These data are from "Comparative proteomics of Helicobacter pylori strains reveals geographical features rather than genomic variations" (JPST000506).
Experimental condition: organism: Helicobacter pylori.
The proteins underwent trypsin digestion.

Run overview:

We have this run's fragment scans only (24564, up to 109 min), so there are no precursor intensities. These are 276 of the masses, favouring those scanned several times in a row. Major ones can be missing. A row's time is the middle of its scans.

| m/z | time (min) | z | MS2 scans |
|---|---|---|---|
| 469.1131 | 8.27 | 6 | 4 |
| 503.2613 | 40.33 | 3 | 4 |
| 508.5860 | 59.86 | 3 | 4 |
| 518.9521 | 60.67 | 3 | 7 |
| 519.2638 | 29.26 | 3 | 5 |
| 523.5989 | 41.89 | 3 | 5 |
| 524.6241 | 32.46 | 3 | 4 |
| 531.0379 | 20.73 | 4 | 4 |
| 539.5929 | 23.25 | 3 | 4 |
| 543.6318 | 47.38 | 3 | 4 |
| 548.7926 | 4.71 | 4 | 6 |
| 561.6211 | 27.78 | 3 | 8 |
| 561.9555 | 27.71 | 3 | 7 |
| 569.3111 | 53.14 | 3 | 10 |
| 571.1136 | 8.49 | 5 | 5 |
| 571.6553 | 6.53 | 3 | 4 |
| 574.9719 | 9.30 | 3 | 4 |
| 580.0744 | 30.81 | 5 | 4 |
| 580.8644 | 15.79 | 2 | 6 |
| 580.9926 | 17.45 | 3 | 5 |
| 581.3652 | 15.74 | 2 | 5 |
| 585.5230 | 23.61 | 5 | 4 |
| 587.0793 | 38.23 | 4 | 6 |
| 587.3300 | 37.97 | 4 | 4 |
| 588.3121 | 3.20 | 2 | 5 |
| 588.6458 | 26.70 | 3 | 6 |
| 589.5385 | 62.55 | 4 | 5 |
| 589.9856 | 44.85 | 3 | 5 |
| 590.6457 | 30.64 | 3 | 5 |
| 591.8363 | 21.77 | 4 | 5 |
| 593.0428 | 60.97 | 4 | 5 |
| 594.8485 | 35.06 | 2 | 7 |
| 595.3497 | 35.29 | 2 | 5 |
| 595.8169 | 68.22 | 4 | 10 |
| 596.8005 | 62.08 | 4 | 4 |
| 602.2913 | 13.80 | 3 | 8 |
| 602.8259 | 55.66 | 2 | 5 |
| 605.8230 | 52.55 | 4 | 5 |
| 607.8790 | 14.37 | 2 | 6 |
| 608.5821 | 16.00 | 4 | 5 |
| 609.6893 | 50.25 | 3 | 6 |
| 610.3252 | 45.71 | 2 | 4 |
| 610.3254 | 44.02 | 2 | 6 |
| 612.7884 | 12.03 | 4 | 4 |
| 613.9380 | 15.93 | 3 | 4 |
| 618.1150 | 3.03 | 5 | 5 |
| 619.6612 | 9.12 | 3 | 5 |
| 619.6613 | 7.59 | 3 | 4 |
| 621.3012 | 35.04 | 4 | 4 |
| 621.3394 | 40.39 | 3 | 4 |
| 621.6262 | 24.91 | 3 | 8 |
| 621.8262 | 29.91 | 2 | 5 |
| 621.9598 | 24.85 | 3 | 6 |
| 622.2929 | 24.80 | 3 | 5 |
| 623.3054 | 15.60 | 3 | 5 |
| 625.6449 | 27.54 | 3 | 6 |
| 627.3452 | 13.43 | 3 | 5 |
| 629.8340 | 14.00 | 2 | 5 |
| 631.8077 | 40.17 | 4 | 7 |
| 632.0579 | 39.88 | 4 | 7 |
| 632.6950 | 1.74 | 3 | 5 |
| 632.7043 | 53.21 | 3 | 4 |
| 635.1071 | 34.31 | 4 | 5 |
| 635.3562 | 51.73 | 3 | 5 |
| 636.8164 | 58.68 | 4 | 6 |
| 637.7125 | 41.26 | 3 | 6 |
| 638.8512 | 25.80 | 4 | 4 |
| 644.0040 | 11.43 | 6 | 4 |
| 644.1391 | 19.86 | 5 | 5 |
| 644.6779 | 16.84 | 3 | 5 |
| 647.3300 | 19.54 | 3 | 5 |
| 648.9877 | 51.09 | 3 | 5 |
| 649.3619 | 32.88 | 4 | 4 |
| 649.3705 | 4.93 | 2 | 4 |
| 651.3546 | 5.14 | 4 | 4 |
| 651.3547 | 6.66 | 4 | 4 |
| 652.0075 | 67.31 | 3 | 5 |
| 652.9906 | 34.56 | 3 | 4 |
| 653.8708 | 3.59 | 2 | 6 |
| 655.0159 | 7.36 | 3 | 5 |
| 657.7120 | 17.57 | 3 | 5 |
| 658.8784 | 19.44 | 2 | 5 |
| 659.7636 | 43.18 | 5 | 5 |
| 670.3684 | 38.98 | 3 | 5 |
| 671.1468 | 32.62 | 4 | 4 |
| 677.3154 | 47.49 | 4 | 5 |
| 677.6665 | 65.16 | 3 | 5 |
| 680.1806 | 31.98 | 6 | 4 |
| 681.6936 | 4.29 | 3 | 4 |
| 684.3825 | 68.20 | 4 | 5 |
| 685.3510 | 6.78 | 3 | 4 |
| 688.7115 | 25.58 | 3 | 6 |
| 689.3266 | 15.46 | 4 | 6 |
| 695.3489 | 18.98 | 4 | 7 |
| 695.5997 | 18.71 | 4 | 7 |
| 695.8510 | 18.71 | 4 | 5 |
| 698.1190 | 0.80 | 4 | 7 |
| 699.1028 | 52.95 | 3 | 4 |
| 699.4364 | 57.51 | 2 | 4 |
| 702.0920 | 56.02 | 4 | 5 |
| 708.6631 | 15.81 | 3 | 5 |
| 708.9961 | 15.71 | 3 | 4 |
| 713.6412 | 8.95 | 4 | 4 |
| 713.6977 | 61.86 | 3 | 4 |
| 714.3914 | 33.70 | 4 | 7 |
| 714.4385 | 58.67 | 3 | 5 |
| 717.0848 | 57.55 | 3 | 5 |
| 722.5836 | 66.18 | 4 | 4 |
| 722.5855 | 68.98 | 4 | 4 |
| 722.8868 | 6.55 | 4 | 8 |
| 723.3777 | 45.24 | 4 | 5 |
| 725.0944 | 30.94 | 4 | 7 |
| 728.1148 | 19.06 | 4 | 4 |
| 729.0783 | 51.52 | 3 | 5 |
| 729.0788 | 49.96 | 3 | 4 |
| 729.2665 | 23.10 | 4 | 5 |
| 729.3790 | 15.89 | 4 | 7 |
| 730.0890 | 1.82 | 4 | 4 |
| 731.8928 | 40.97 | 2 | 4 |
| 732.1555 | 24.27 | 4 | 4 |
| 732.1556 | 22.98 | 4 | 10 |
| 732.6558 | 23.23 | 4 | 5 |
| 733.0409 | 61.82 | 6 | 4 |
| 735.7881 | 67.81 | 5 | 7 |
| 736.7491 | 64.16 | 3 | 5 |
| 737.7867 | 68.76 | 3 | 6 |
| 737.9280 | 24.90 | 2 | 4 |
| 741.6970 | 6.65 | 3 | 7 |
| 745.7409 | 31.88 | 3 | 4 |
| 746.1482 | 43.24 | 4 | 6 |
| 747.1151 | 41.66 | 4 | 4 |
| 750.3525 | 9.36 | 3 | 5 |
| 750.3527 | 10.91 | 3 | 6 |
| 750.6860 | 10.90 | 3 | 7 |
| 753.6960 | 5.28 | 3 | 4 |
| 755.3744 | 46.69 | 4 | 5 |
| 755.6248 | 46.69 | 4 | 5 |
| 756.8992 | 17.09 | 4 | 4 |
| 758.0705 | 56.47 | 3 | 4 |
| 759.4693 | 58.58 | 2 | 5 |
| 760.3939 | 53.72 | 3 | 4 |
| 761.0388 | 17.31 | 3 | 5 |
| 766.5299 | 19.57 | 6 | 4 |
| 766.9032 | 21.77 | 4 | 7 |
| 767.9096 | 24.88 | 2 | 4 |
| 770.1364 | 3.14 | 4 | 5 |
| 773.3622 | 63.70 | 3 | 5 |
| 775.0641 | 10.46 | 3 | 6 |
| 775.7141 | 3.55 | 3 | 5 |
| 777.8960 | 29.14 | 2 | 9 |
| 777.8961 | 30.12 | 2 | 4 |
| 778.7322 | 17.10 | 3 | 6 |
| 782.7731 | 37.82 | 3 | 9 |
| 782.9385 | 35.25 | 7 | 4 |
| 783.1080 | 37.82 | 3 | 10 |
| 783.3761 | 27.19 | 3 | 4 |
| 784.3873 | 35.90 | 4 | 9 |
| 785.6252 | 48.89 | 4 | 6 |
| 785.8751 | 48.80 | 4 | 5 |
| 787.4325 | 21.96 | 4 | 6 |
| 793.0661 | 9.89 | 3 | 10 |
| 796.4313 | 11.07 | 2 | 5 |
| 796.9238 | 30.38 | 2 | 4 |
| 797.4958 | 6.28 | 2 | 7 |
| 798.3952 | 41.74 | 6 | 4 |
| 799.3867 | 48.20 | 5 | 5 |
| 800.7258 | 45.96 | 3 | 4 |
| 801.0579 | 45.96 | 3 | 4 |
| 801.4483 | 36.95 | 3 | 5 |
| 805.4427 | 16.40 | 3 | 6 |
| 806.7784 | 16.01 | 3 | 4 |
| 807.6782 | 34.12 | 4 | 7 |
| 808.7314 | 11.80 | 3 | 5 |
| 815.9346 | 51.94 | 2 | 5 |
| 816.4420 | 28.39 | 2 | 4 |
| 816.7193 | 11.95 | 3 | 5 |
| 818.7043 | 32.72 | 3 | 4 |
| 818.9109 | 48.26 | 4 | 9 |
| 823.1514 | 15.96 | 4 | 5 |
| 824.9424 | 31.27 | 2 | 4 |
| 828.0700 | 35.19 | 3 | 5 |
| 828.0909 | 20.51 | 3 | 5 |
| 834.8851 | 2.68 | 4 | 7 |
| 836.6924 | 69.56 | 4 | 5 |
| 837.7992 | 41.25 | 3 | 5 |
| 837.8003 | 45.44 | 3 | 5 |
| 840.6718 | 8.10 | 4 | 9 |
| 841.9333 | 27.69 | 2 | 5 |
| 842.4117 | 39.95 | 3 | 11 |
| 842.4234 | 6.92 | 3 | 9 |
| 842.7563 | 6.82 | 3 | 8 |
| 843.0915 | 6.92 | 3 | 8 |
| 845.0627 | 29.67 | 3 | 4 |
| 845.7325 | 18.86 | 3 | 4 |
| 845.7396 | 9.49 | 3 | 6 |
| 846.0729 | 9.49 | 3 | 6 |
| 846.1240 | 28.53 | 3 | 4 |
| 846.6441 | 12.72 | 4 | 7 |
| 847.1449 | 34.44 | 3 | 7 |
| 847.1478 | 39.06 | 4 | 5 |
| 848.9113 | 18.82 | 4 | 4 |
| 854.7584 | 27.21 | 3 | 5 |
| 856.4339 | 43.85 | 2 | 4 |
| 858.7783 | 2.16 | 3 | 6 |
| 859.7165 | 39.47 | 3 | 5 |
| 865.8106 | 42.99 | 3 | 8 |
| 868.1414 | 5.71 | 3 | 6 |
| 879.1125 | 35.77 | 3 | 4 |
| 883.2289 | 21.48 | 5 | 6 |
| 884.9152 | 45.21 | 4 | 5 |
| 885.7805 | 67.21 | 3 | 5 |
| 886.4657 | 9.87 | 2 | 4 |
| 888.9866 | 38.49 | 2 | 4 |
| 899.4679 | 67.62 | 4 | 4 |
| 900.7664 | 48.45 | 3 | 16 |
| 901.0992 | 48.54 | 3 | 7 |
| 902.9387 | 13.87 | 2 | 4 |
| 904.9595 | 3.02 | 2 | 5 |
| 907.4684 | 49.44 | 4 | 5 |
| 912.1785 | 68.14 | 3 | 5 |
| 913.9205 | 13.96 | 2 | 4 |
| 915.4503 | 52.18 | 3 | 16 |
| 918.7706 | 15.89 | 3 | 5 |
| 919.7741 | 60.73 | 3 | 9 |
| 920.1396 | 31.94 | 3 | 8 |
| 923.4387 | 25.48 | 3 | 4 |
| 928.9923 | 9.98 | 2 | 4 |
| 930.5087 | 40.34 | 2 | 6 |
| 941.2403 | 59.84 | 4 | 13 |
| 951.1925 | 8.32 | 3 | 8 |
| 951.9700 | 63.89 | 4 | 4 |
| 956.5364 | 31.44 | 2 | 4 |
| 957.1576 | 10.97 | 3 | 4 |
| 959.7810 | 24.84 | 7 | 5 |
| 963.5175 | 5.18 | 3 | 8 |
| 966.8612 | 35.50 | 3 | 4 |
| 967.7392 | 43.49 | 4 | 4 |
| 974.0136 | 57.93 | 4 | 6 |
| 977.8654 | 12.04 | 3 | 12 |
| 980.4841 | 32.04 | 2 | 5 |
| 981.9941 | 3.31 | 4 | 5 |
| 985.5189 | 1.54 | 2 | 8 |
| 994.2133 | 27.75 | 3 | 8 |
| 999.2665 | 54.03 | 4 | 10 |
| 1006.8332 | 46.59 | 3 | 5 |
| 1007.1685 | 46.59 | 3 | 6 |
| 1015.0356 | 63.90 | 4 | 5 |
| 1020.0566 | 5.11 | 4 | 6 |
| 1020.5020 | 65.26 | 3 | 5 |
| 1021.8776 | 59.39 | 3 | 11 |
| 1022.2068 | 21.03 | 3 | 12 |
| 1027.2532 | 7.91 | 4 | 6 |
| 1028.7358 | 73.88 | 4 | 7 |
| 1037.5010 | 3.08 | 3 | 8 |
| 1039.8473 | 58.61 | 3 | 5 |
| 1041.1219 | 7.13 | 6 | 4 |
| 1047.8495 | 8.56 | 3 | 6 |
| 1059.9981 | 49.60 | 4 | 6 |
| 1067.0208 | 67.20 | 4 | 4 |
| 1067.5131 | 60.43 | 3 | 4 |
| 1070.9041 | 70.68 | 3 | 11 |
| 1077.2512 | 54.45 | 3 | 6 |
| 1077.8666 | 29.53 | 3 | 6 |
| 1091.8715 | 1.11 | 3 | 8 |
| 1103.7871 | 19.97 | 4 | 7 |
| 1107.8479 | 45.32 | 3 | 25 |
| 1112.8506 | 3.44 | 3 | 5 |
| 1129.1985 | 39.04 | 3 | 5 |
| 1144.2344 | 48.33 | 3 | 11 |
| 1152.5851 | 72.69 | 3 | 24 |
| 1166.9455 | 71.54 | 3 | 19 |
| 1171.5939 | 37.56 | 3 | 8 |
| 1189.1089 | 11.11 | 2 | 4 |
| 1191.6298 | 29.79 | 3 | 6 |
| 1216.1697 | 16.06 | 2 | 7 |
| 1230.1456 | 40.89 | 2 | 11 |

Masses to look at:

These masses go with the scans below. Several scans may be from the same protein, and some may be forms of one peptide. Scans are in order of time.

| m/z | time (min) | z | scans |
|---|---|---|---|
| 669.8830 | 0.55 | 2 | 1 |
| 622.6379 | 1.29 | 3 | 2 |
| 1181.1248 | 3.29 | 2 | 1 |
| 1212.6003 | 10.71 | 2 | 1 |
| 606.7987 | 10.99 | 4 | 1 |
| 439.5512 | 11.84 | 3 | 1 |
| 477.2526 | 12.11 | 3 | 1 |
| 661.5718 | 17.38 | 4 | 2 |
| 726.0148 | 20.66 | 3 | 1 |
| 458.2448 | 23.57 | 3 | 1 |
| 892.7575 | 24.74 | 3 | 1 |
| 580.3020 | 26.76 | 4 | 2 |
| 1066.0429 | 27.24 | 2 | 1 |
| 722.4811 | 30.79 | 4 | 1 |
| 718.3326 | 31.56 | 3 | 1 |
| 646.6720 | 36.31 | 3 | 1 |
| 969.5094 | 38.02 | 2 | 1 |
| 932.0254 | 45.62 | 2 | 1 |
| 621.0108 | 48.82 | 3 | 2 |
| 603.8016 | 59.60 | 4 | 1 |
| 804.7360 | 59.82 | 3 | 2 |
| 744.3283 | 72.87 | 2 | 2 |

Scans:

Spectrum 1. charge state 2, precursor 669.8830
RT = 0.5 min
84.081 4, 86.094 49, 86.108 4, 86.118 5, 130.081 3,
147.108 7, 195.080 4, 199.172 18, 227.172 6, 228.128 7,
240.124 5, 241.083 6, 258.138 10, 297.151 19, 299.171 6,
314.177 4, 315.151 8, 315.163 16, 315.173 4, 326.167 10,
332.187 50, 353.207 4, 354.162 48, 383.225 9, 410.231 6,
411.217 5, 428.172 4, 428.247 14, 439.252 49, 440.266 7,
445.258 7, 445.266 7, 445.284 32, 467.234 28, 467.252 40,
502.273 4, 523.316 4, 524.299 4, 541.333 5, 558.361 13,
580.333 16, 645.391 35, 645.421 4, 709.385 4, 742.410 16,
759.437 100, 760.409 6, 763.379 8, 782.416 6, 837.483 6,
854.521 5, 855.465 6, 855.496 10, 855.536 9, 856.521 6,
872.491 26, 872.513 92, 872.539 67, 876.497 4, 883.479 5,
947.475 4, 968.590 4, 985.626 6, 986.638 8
Assigned peaks: 84.081 is immonium K-17; 86.094 is immonium L/I; 241.083 is b2; 299.171 is IGQ internal; 315.163 is y3-17; 326.167 is a3; 332.187 is y3; 354.162 is b3; 428.247 is y4-17; 439.252 is a4; 445.284 is y4; 467.252 is b4; 541.333 is y5-17; 558.361 is y5; 580.333 is b5; 645.391 is y6; 742.410 is y7-17; 759.437 is y7; 854.521 is y8-18; 855.496 is y8-17; 872.513 is y8; 876.497 is b8-18; 968.590 is y9-17
Peptide matches:
#1 (pyro)-QELILNSIIGQK, 0.99

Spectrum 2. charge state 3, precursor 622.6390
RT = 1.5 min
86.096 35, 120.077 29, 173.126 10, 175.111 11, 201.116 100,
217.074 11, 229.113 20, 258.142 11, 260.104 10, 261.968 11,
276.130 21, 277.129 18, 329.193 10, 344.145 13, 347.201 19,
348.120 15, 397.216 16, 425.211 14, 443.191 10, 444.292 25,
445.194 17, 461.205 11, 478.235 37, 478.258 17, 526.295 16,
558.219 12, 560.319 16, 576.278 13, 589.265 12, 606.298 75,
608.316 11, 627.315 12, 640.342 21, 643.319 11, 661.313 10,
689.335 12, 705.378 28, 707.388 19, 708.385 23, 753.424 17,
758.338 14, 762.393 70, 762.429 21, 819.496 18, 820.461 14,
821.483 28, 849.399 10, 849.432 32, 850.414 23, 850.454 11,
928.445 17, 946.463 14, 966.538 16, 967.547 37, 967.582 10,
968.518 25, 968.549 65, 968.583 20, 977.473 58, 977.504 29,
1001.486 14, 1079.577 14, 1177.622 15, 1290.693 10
Assigned peaks: 86.096 is immonium L/I; 329.193 is y3-18; 344.145 is b3; 347.201 is y3; 348.120 is DTM internal; 425.211 is y8^2; 445.194 is b4; 461.205 is IDTM internal; 478.235 is y4; 558.219 is b5-18; 589.265 is y5-17; 606.298 is y5; 705.378 is y6; 758.338 is b7-18; 762.393 is y7; 849.432 is y8; 928.445 is b9-18; 946.463 is b9; 977.473 is y10; 1177.622 is y12; 1290.693 is y13
Peptide matches:
#1 DIDTMLSLGASGVQMATR, 0.99

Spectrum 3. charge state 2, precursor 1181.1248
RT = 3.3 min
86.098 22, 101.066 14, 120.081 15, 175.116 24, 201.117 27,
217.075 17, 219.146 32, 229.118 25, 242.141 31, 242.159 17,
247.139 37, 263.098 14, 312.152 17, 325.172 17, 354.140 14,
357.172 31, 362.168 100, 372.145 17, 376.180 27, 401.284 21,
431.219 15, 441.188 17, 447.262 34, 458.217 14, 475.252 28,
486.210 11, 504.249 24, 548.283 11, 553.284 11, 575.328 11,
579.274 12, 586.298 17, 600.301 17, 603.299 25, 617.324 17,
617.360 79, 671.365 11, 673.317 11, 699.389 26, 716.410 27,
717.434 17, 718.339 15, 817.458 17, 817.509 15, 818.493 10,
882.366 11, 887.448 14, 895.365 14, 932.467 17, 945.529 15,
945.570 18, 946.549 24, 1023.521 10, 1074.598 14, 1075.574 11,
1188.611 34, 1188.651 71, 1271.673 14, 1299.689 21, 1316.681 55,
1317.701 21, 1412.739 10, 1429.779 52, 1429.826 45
Assigned peaks: 86.098 is immonium L/I; 120.081 is immonium F; 175.116 is y1; 219.146 is a2; 247.139 is b2; 362.168 is b3; 401.284 is y3; 475.252 is b4; 586.298 is b5-17; 603.299 is b5; 617.360 is y5; 699.389 is y6-17; 716.410 is b6; 817.458 is b7; 932.467 is b8; 945.529 is y8; 1074.598 is y9; 1188.611 is y10; 1316.681 is y11; 1412.739 is y12-17; 1429.779 is y12
Peptide matches:
#1 VFDIQITDLQNEQTVSEILR, 0.99

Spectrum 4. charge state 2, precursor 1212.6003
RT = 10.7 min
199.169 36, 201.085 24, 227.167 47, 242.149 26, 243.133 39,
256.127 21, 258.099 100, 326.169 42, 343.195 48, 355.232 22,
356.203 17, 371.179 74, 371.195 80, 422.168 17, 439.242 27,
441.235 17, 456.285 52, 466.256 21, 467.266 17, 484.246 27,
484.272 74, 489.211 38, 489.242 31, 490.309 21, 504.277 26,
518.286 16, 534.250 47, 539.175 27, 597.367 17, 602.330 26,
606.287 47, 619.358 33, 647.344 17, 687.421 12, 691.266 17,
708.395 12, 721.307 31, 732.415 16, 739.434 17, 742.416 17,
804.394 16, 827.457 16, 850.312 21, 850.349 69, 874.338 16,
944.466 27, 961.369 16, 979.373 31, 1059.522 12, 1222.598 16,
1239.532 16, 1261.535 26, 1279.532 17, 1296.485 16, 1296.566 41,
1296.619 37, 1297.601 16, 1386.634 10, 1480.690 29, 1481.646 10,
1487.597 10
Assigned peaks: 371.195 is b4; 456.285 is a5; 484.272 is b5; 597.367 is b6; 606.287 is y5; 721.307 is y6; 742.416 is b7-18; 850.349 is y7; 961.369 is y8-18; 979.373 is y8; 1239.532 is y10; 1279.532 is y11-17; 1296.566 is y11; 1480.690 is y13
Peptide matches:
#1 GAEILIYPSAIGFLEEDSNEEK, 0.90

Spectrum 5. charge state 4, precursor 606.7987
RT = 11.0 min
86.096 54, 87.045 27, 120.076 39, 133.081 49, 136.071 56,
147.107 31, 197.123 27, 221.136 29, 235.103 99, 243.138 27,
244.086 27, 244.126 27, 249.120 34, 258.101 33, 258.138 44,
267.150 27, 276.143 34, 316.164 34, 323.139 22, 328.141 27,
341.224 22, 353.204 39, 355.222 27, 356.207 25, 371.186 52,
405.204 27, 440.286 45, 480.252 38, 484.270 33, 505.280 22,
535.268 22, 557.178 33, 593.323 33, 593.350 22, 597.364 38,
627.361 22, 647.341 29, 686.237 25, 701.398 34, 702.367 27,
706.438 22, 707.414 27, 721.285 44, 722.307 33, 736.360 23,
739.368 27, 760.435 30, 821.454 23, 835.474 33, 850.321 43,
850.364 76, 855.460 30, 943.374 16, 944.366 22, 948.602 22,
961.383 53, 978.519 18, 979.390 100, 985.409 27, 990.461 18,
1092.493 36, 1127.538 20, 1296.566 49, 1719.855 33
The same neutral mass as scan 4, at another charge and at about the same time. Recurring here: scan 4's b4, b5, b6, y8 and y11.
Assigned peaks: 86.096 is immonium L/I; 371.186 is b4; 405.204 is y3; 484.270 is b5; 597.364 is b6; 760.435 is b7; 961.383 is y8-18; 979.390 is y8; 1296.566 is y11
Peptide matches:
#1 GAEILIYPSAIGFLEEDSNEEK, 0.90

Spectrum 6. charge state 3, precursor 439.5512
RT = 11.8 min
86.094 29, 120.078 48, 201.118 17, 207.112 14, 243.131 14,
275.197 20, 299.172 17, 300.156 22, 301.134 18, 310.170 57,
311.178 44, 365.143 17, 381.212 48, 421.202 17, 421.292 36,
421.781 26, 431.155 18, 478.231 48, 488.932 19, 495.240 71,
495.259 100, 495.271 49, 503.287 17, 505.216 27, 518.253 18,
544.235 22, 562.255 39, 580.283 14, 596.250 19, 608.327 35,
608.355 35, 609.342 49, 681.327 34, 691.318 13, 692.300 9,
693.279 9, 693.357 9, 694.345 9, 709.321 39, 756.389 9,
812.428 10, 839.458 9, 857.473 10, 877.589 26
Assigned peaks: 86.094 is immonium L/I; 120.078 is immonium F; 299.172 is LNA internal; 300.156 is LEG internal; 310.170 is y2; 381.212 is y3; 478.231 is y4-17; 495.259 is y4; 544.235 is b5-18; 562.255 is b5; 681.327 is a6; 691.318 is b6-18; 709.321 is b6; 812.428 is y7
Peptide matches:
#1 FDLEGFLNAYK, 0.95

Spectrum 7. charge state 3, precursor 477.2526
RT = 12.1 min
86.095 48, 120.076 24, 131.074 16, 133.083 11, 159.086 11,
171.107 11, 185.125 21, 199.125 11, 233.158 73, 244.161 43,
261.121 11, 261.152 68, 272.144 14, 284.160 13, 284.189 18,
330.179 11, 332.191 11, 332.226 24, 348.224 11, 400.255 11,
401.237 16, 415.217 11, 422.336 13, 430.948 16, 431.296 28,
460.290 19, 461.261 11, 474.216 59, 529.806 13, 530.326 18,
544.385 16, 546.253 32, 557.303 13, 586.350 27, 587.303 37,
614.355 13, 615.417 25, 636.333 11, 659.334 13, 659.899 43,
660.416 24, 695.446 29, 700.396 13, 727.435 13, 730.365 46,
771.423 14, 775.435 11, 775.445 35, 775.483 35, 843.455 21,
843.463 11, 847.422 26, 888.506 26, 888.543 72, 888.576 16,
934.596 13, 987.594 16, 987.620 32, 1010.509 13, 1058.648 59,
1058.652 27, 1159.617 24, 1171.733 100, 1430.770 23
Assigned peaks: 86.095 is immonium L/I; 244.161 is a2; 415.217 is y3; 474.216 is b4; 546.253 is y4; 587.303 is b5; 659.334 is y5; 700.396 is b6; 730.365 is y6; 771.423 is b7; 843.455 is y7
Peptide matches:
#1 (cam)-TLSDLIAIMMHK, 0.75

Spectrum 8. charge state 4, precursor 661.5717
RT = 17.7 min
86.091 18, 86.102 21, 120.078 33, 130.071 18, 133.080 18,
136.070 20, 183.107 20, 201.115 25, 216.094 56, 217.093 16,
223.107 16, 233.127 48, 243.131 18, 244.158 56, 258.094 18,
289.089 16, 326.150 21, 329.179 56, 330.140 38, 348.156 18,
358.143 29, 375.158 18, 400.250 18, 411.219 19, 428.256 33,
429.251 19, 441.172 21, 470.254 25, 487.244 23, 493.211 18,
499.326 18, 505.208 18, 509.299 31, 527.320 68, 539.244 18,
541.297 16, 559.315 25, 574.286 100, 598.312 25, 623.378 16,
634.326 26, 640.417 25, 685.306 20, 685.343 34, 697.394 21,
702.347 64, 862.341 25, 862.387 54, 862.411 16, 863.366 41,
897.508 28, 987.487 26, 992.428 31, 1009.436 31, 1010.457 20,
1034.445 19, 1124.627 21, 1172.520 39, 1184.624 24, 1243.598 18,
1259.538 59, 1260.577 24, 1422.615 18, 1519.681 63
Assigned peaks: 120.078 is immonium F; 216.094 is b2; 329.179 is b3; 348.156 is PYS internal; 411.219 is b4-17; 428.256 is b4; 487.244 is y4; 499.326 is a5; 509.299 is b5-18; 527.320 is b5; 574.286 is y5; 623.378 is b6-17; 685.306 is y6-17; 702.347 is y6; 862.387 is y7; 897.508 is b8; 992.428 is y8-17; 1009.436 is y8; 1124.627 is b10; 1172.520 is y9; 1259.538 is y10; 1422.615 is y11; 1519.681 is y12
Peptide matches:
#1 TNLVVLQELNPYSYFC(cam)QSENPK, 0.99

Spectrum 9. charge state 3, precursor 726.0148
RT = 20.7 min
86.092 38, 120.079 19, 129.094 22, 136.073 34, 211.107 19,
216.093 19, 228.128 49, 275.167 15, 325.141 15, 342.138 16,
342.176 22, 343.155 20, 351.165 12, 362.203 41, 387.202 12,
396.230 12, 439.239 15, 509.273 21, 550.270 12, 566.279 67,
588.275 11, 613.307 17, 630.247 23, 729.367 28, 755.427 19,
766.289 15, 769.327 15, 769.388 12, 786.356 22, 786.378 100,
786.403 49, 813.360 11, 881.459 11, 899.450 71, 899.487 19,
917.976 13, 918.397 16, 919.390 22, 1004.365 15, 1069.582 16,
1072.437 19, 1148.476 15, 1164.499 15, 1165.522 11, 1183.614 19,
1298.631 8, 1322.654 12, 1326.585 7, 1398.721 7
Assigned peaks: 120.079 is immonium F; 136.073 is immonium Y; 211.107 is b2-17; 275.167 is y2; 342.176 is b3; 362.203 is y3; 509.273 is y4; 550.270 is b5-18; 729.367 is y6; 786.378 is y7; 881.459 is y8-18; 899.450 is y8; 1069.582 is y10; 1164.499 is b10; 1183.614 is y11
Peptide matches:
#1 NLNPEDFYNGLLGYGFSQK, 0.99

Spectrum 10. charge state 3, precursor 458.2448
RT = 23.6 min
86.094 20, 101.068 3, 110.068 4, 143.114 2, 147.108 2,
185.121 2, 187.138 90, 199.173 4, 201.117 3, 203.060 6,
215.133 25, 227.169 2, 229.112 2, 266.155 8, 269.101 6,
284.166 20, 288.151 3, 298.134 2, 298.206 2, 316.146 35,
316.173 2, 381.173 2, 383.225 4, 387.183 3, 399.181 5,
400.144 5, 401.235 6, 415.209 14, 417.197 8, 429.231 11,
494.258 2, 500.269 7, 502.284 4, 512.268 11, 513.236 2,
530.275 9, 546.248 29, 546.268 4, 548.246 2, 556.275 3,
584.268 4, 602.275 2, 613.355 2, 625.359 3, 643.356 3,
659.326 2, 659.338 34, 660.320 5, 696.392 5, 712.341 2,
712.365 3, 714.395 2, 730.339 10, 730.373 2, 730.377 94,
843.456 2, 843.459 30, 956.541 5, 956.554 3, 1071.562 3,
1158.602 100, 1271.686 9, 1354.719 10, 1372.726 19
Assigned peaks: 86.094 is immonium L/I; 284.166 is b3-18; 399.181 is b4-18; 400.144 is MMH internal; 415.209 is y3; 417.197 is b4; 429.231 is LSDL internal; 502.284 is a5; 512.268 is b5-18; 530.275 is b5; 546.248 is y4; 625.359 is b6-18; 643.356 is b6; 659.338 is y5; 696.392 is b7-18; 714.395 is b7; 730.373 is y6; 843.459 is y7; 956.541 is y8; 1071.562 is y9; 1158.602 is y10; 1271.686 is y11; 1372.726 is parent
Peptide matches:
#1 TLSDLIAIMMHK, 0.99

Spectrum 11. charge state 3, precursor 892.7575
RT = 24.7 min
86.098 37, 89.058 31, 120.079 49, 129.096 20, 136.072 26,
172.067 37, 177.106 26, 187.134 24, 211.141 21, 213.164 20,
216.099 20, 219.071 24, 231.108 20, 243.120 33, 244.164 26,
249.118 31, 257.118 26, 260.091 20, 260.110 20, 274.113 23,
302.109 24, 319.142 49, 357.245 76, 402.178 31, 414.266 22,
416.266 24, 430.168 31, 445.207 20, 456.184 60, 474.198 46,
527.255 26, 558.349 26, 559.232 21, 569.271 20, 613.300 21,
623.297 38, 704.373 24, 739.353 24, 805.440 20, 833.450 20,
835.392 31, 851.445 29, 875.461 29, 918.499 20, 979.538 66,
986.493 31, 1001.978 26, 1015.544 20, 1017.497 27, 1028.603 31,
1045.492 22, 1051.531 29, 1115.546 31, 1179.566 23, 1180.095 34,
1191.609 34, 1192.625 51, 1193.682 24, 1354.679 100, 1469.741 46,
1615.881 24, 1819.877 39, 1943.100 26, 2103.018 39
Assigned peaks: 86.098 is immonium L/I; 120.079 is immonium F; 302.109 is b3-17; 319.142 is b3; 357.245 is y3; 430.168 is b5-17; 979.538 is y8; 1001.978 is y17^2; 1115.546 is y19^2; 1179.566 is y21^2; 1191.609 is y10; 1354.679 is y11
Peptide matches:
#1 NGFGAQVALSMMDYPDFGFRDPLK, 0.90

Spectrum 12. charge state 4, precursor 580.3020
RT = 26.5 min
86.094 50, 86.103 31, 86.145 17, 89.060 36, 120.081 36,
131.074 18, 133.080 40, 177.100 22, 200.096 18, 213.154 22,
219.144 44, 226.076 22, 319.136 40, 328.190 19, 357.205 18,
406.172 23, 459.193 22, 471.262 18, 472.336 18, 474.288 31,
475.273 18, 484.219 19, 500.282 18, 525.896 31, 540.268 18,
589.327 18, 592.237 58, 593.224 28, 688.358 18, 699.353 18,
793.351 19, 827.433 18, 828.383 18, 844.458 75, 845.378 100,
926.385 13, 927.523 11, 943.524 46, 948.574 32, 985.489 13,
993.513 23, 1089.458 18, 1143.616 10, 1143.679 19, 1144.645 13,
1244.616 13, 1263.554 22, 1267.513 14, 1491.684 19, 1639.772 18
Assigned peaks: 86.094 is immonium L/I; 120.081 is immonium F; 177.100 is a1; 319.136 is b2; 406.172 is b3; 459.193 is b4-18; 474.288 is y4; 592.237 is b5; 827.433 is y7-17; 844.458 is y7; 845.378 is b8-18; 943.524 is y8; 1143.616 is y10
Peptide matches:
#1 (cam)-FNSADISALAQSLVNQQVEVK, 0.40

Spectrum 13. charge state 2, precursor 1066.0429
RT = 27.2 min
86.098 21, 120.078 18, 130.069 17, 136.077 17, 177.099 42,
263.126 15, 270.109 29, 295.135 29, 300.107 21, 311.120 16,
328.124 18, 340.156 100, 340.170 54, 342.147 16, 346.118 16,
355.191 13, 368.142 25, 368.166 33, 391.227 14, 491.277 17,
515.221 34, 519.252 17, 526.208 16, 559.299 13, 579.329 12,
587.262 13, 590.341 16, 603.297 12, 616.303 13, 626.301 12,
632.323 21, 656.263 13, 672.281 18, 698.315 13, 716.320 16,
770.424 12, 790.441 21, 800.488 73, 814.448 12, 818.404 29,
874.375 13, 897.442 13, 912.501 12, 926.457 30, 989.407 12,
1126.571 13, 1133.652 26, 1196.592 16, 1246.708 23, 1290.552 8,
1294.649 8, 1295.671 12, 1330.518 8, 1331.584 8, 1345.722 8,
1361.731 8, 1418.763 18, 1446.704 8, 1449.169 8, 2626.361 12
Assigned peaks: 86.098 is immonium L/I; 120.078 is immonium F; 136.077 is immonium Y; 177.099 is a1; 270.109 is PGD internal; 340.170 is a2; 368.166 is b2; 491.277 is y5; 515.221 is b3; 590.341 is y6; 800.488 is y8; 912.501 is y9-17; 1246.708 is y12; 1331.584 is b11; 1361.731 is y13; 1418.763 is y14
Peptide matches:
#1 (cam)-FYFTPGDLGFEPIVTSVGK, 0.35

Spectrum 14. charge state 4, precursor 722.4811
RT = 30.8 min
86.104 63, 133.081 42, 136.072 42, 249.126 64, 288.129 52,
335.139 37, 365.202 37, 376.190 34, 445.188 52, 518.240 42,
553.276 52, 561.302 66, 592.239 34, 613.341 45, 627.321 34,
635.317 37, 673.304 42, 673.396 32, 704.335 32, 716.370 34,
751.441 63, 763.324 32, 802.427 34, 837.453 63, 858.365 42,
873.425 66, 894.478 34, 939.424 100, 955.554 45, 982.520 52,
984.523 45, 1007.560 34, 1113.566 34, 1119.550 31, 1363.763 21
Assigned peaks: -
Peptide matches: no reliable match

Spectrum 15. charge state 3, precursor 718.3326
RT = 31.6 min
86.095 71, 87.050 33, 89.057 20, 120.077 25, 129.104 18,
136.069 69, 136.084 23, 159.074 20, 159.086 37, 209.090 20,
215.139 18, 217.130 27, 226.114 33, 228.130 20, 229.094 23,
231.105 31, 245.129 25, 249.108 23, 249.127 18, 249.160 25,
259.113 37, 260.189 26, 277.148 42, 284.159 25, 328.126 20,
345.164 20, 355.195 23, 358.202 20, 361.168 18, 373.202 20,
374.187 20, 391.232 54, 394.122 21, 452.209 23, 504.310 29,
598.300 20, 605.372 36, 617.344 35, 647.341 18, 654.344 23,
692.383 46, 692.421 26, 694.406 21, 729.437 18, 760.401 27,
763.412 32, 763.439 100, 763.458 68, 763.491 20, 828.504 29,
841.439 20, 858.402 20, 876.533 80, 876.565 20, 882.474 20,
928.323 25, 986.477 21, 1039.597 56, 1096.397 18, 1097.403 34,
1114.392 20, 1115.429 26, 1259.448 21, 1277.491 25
Assigned peaks: 86.095 is immonium L/I; 129.104 is y1-18; 249.127 is a2; 391.232 is y3; 605.372 is y5; 763.439 is y7; 858.402 is y14-17^2; 876.533 is y8; 928.323 is b8; 1039.597 is y9; 1096.397 is b9-18; 1097.403 is b9-17; 1114.392 is b9; 1259.448 is b10-18; 1277.491 is b10
Peptide matches:
#1 EFSGNYDDWYIASTLMIK, 0.90

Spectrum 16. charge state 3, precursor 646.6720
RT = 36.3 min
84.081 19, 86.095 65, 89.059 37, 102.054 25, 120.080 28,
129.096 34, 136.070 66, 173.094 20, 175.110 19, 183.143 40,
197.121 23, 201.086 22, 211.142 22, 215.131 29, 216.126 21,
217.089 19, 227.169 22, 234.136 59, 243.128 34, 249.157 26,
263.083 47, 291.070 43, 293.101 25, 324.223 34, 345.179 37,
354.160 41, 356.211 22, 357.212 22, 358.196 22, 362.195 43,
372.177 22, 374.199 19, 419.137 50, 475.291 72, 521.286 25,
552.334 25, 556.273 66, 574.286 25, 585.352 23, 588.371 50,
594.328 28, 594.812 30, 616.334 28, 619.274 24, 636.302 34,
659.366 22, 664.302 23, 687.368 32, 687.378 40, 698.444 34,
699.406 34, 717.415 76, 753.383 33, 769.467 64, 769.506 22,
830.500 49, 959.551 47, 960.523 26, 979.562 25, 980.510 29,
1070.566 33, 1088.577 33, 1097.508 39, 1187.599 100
Assigned peaks: 84.081 is immonium K-17; 86.095 is immonium L/I; 102.054 is a1; 173.094 is a2; 201.086 is b2; 345.179 is y3-17; 372.177 is EEL internal; 475.291 is y4; 556.273 is b5-18; 574.286 is b5; 588.371 is y5; 616.334 is PILYE internal; 687.368 is b6; 699.406 is y6-18; 717.415 is y6; 830.500 is y7; 959.551 is y8; 1070.566 is y9-18; 1088.577 is y9
Peptide matches:
#1 EAYPILYEELEILQSK, 0.99

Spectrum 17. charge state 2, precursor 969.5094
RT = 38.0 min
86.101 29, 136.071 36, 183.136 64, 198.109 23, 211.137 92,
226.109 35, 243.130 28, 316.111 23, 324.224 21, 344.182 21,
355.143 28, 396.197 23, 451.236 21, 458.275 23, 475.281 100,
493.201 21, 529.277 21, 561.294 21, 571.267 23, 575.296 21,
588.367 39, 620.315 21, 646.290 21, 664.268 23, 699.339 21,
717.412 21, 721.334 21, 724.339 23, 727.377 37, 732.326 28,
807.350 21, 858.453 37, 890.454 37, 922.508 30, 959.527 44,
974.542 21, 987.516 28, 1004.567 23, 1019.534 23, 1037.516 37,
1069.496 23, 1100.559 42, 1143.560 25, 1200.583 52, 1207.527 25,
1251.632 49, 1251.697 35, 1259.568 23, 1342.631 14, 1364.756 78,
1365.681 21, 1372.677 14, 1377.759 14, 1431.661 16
Same neutral mass as scan 16, in a different charge state, but 2 min later. The peaks in common include scan 16's y4, y5 and y6.
Assigned peaks: 136.071 is immonium Y; 475.281 is y4; 588.367 is y5; 717.412 is y6; 959.527 is y8; 1251.632 is y10
Peptide matches:
#1 EAYPILYEELEILQSK, 0.90

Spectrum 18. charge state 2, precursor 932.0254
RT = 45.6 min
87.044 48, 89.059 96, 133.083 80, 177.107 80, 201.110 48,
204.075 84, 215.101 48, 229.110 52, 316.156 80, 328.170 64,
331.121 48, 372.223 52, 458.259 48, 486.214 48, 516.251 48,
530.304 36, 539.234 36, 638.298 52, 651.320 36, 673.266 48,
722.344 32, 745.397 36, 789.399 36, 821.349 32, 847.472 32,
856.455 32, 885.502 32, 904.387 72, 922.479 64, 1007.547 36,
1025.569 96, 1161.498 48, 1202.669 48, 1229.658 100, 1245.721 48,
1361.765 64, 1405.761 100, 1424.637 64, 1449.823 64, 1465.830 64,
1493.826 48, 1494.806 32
Assigned peaks: 1361.765 is b11; 1405.761 is y11
Peptide matches:
#1 KIQSFLEHKHLPQEK selected as M+1, 0.45

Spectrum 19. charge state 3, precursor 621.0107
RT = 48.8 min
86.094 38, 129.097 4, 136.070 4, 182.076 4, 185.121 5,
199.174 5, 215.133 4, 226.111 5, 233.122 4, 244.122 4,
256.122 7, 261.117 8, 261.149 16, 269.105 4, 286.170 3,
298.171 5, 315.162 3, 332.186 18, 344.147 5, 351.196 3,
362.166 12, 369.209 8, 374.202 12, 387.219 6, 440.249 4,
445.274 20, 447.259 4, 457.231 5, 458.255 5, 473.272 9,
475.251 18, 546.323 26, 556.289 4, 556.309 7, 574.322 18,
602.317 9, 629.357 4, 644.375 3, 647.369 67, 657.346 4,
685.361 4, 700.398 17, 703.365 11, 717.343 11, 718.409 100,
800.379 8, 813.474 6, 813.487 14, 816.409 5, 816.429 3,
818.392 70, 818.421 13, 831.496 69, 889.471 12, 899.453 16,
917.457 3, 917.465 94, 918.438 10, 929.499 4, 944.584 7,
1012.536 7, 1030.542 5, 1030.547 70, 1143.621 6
Assigned peaks: 86.094 is immonium L/I; 315.162 is y3-17; 332.186 is y3; 344.147 is VED internal; 351.196 is y7-17^2; 362.166 is b3; 445.274 is y4; 447.259 is a4; 457.231 is LVED internal; 473.272 is PYLV internal; 475.251 is b4; 546.323 is y5; 556.309 is b5-18; 574.322 is b5; 602.317 is PYLVE internal; 629.357 is y6-18; 647.369 is y6; 685.361 is b6-18; 700.398 is y7-18; 703.365 is b6; 717.343 is PYLVED internal; 718.409 is y7; 800.379 is b7-18; 813.487 is y8-18; 818.392 is b7; 831.496 is y8; 889.471 is a8; 899.453 is b8-18; 917.465 is b8; 944.584 is y9; 1012.536 is b9-18; 1030.547 is b9; 1143.621 is b10
Peptide matches:
#1 TPYLVEDVIIATTLANK, 0.99

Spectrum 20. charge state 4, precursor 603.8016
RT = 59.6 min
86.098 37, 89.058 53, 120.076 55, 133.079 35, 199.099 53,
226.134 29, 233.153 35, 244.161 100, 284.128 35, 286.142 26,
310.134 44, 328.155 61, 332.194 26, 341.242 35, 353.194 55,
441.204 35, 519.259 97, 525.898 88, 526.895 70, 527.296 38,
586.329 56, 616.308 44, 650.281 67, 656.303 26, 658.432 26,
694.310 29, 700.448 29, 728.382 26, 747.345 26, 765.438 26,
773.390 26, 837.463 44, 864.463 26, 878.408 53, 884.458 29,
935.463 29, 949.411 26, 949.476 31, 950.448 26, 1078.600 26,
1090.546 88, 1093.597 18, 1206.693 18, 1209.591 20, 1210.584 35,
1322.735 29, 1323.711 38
Assigned peaks: 86.098 is immonium L/I; 244.161 is y2; 332.194 is AFL internal; 519.259 is y5; 616.308 is b5; 878.408 is b7; 1090.546 is y10; 1209.591 is b10
Peptide matches:
#1 KVLC(cam)DFDAFLLPETLMSGMPK, 0.90

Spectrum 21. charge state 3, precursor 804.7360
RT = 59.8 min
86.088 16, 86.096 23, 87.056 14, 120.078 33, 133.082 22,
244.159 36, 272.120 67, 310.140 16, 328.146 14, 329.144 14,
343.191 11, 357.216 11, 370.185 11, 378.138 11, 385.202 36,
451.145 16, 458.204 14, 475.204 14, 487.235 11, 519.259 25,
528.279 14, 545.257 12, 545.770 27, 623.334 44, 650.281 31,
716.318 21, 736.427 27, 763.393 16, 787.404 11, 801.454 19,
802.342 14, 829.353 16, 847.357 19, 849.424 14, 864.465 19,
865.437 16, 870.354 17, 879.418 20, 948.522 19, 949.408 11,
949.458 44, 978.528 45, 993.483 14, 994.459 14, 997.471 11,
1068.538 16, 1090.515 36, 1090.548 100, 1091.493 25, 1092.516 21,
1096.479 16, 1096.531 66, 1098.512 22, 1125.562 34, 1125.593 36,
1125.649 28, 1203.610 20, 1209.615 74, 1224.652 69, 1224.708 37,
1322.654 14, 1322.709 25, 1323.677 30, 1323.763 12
Assigned peaks: 86.096 is immonium L/I; 519.259 is y5; 545.770 is y10^2; 763.393 is b6; 949.458 is b8; 993.483 is y9; 1090.515 is y10; 1096.531 is b9; 1203.610 is y11; 1209.615 is b10; 1322.709 is b11
Peptide matches:
#1 KVLC(cam)DFDAFLLPETLMSGMPK, 0.90

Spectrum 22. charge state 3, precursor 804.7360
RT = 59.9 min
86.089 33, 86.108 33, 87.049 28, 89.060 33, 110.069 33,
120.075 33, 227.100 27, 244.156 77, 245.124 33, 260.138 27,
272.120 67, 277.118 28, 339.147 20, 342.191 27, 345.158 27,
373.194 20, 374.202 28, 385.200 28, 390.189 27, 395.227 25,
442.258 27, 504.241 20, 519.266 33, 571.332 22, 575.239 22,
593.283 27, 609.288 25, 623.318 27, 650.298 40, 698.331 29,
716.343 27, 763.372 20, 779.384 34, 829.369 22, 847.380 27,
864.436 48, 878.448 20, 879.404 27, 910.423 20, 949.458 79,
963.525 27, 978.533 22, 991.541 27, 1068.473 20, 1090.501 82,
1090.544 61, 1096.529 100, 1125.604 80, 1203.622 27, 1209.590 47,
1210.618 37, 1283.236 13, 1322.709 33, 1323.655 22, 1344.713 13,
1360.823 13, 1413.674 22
Same precursor as scan 21 and at about the same time. Recurring here: scan 21's b8, b9, b10, b11, y5 and y11.
Assigned peaks: 260.138 is y5^2; 373.194 is b6-18^2; 519.266 is y5; 650.298 is y6; 763.372 is b6; 864.436 is y8; 949.458 is b8; 1090.544 is y10; 1096.529 is b9; 1203.622 is y11; 1209.590 is b10; 1322.709 is b11
Peptide matches:
#1 KVLC(cam)DFDAFLLPETLMSGMPK, 0.90

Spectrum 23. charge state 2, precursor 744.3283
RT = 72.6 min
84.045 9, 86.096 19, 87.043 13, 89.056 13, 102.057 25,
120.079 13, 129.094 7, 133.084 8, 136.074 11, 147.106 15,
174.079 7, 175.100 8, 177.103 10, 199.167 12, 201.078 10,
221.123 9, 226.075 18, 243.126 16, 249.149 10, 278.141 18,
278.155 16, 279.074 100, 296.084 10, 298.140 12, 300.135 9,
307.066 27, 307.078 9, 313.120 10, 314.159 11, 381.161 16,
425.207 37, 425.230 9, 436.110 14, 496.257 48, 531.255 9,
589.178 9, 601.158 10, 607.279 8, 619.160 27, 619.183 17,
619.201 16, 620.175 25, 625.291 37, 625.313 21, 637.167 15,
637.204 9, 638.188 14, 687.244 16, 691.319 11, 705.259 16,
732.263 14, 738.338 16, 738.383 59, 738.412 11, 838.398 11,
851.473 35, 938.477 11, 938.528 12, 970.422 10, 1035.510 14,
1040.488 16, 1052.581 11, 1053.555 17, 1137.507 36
Assigned peaks: -
Peptide matches: unassigned

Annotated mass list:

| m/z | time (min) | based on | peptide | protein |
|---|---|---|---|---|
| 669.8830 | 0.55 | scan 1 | (pyro)-QELILNSIIGQK | ParB/RepB/Spo0J family partition protein (A0A1Q2Q781) |
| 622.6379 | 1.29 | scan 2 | DIDTMLSLGASGVQMATR | 2-nitropropane dioxygenase (A0A0B2E3F3) |
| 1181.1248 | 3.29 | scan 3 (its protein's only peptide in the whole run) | VFDIQITDLQNEQTVSEILR | Cag pathogenicity island protein (A0ABD4B454) (rests on one peptide) |
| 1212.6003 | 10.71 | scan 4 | GAEILIYPSAIGFLEEDSNEEK | Carbon-nitrogen hydrolase (A0AAE7AQM9) |
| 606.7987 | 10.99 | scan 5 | GAEILIYPSAIGFLEEDSNEEK | Carbon-nitrogen hydrolase (A0AAE7AQM9) |
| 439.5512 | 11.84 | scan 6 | FDLEGFLNAYK | ybeB |
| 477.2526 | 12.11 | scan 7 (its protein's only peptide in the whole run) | (cam)-TLSDLIAIMMHK (uncertain) | a variant or close relative of accD, if the peptide is right (rests on one peptide) |
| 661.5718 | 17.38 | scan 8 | TNLVVLQELNPYSYFC(cam)QSENPK | Carbon-nitrogen hydrolase (A0AAE7AQM9) |
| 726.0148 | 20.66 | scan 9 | NLNPEDFYNGLLGYGFSQK | Cell division protein FstI (A0A1Q9JAI1) |
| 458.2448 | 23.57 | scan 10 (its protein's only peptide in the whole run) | TLSDLIAIMMHK | a variant or close relative of accD (rests on one peptide) |
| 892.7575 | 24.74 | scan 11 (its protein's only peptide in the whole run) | NGFGAQVALSMMDYPDFGFRDPLK | fliW1 (rests on one peptide) |
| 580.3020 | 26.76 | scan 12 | (cam)-FNSADISALAQSLVNQQVEVK (only a guess) | DUF1523 domain-containing protein (A0A2T6VYL2), if the peptide is right |
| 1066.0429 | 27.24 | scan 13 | (cam)-FYFTPGDLGFEPIVTSVGK (only a guess) | Carbon-nitrogen hydrolase (A0AAE7AQM9), if the peptide is right |
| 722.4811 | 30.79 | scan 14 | not assigned | - |
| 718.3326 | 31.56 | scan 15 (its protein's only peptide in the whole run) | EFSGNYDDWYIASTLMIK | Probable ATP-binding protein YbiT (A0AAE7TSG8) (rests on one peptide) |
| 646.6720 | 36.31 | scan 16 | EAYPILYEELEILQSK | a variant or close relative of Lytic transglycosylase domain-containing protein (A0ABD7CCZ3) |
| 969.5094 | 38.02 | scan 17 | EAYPILYEELEILQSK | a variant or close relative of Lytic transglycosylase domain-containing protein (A0ABD7CCZ3) |
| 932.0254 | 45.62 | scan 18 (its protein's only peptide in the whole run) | KIQSFLEHKHLPQEK selected as M+1 (only a guess) | site-specific DNA-methyltransferase (adenine-specific) (A0A7K1NZM0), if the peptide is right (rests on one peptide) |
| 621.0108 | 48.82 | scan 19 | TPYLVEDVIIATTLANK | ybeB |
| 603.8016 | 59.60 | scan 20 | KVLC(cam)DFDAFLLPETLMSGMPK | Uncharacterized protein (A0A1V3AR19) |
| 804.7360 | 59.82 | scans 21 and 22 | KVLC(cam)DFDAFLLPETLMSGMPK | Uncharacterized protein (A0A1V3AR19) |
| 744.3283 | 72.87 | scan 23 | not assigned | - |

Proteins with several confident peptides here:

- Scans 4, 5 and 8: 2 peptides of Carbon-nitrogen hydrolase (HK440_03815, A0AAE7AQM9). These scans cover residues 36-57 and 168-189 of its 293 residues. Scan 13 may belong here too.
- Scans 6 and 19: 2 peptides of Ribosomal silencing factor RsfS (ybeB, A0A377IQW4). These scans cover residues 28-44 and 95-105 of its 113 residues.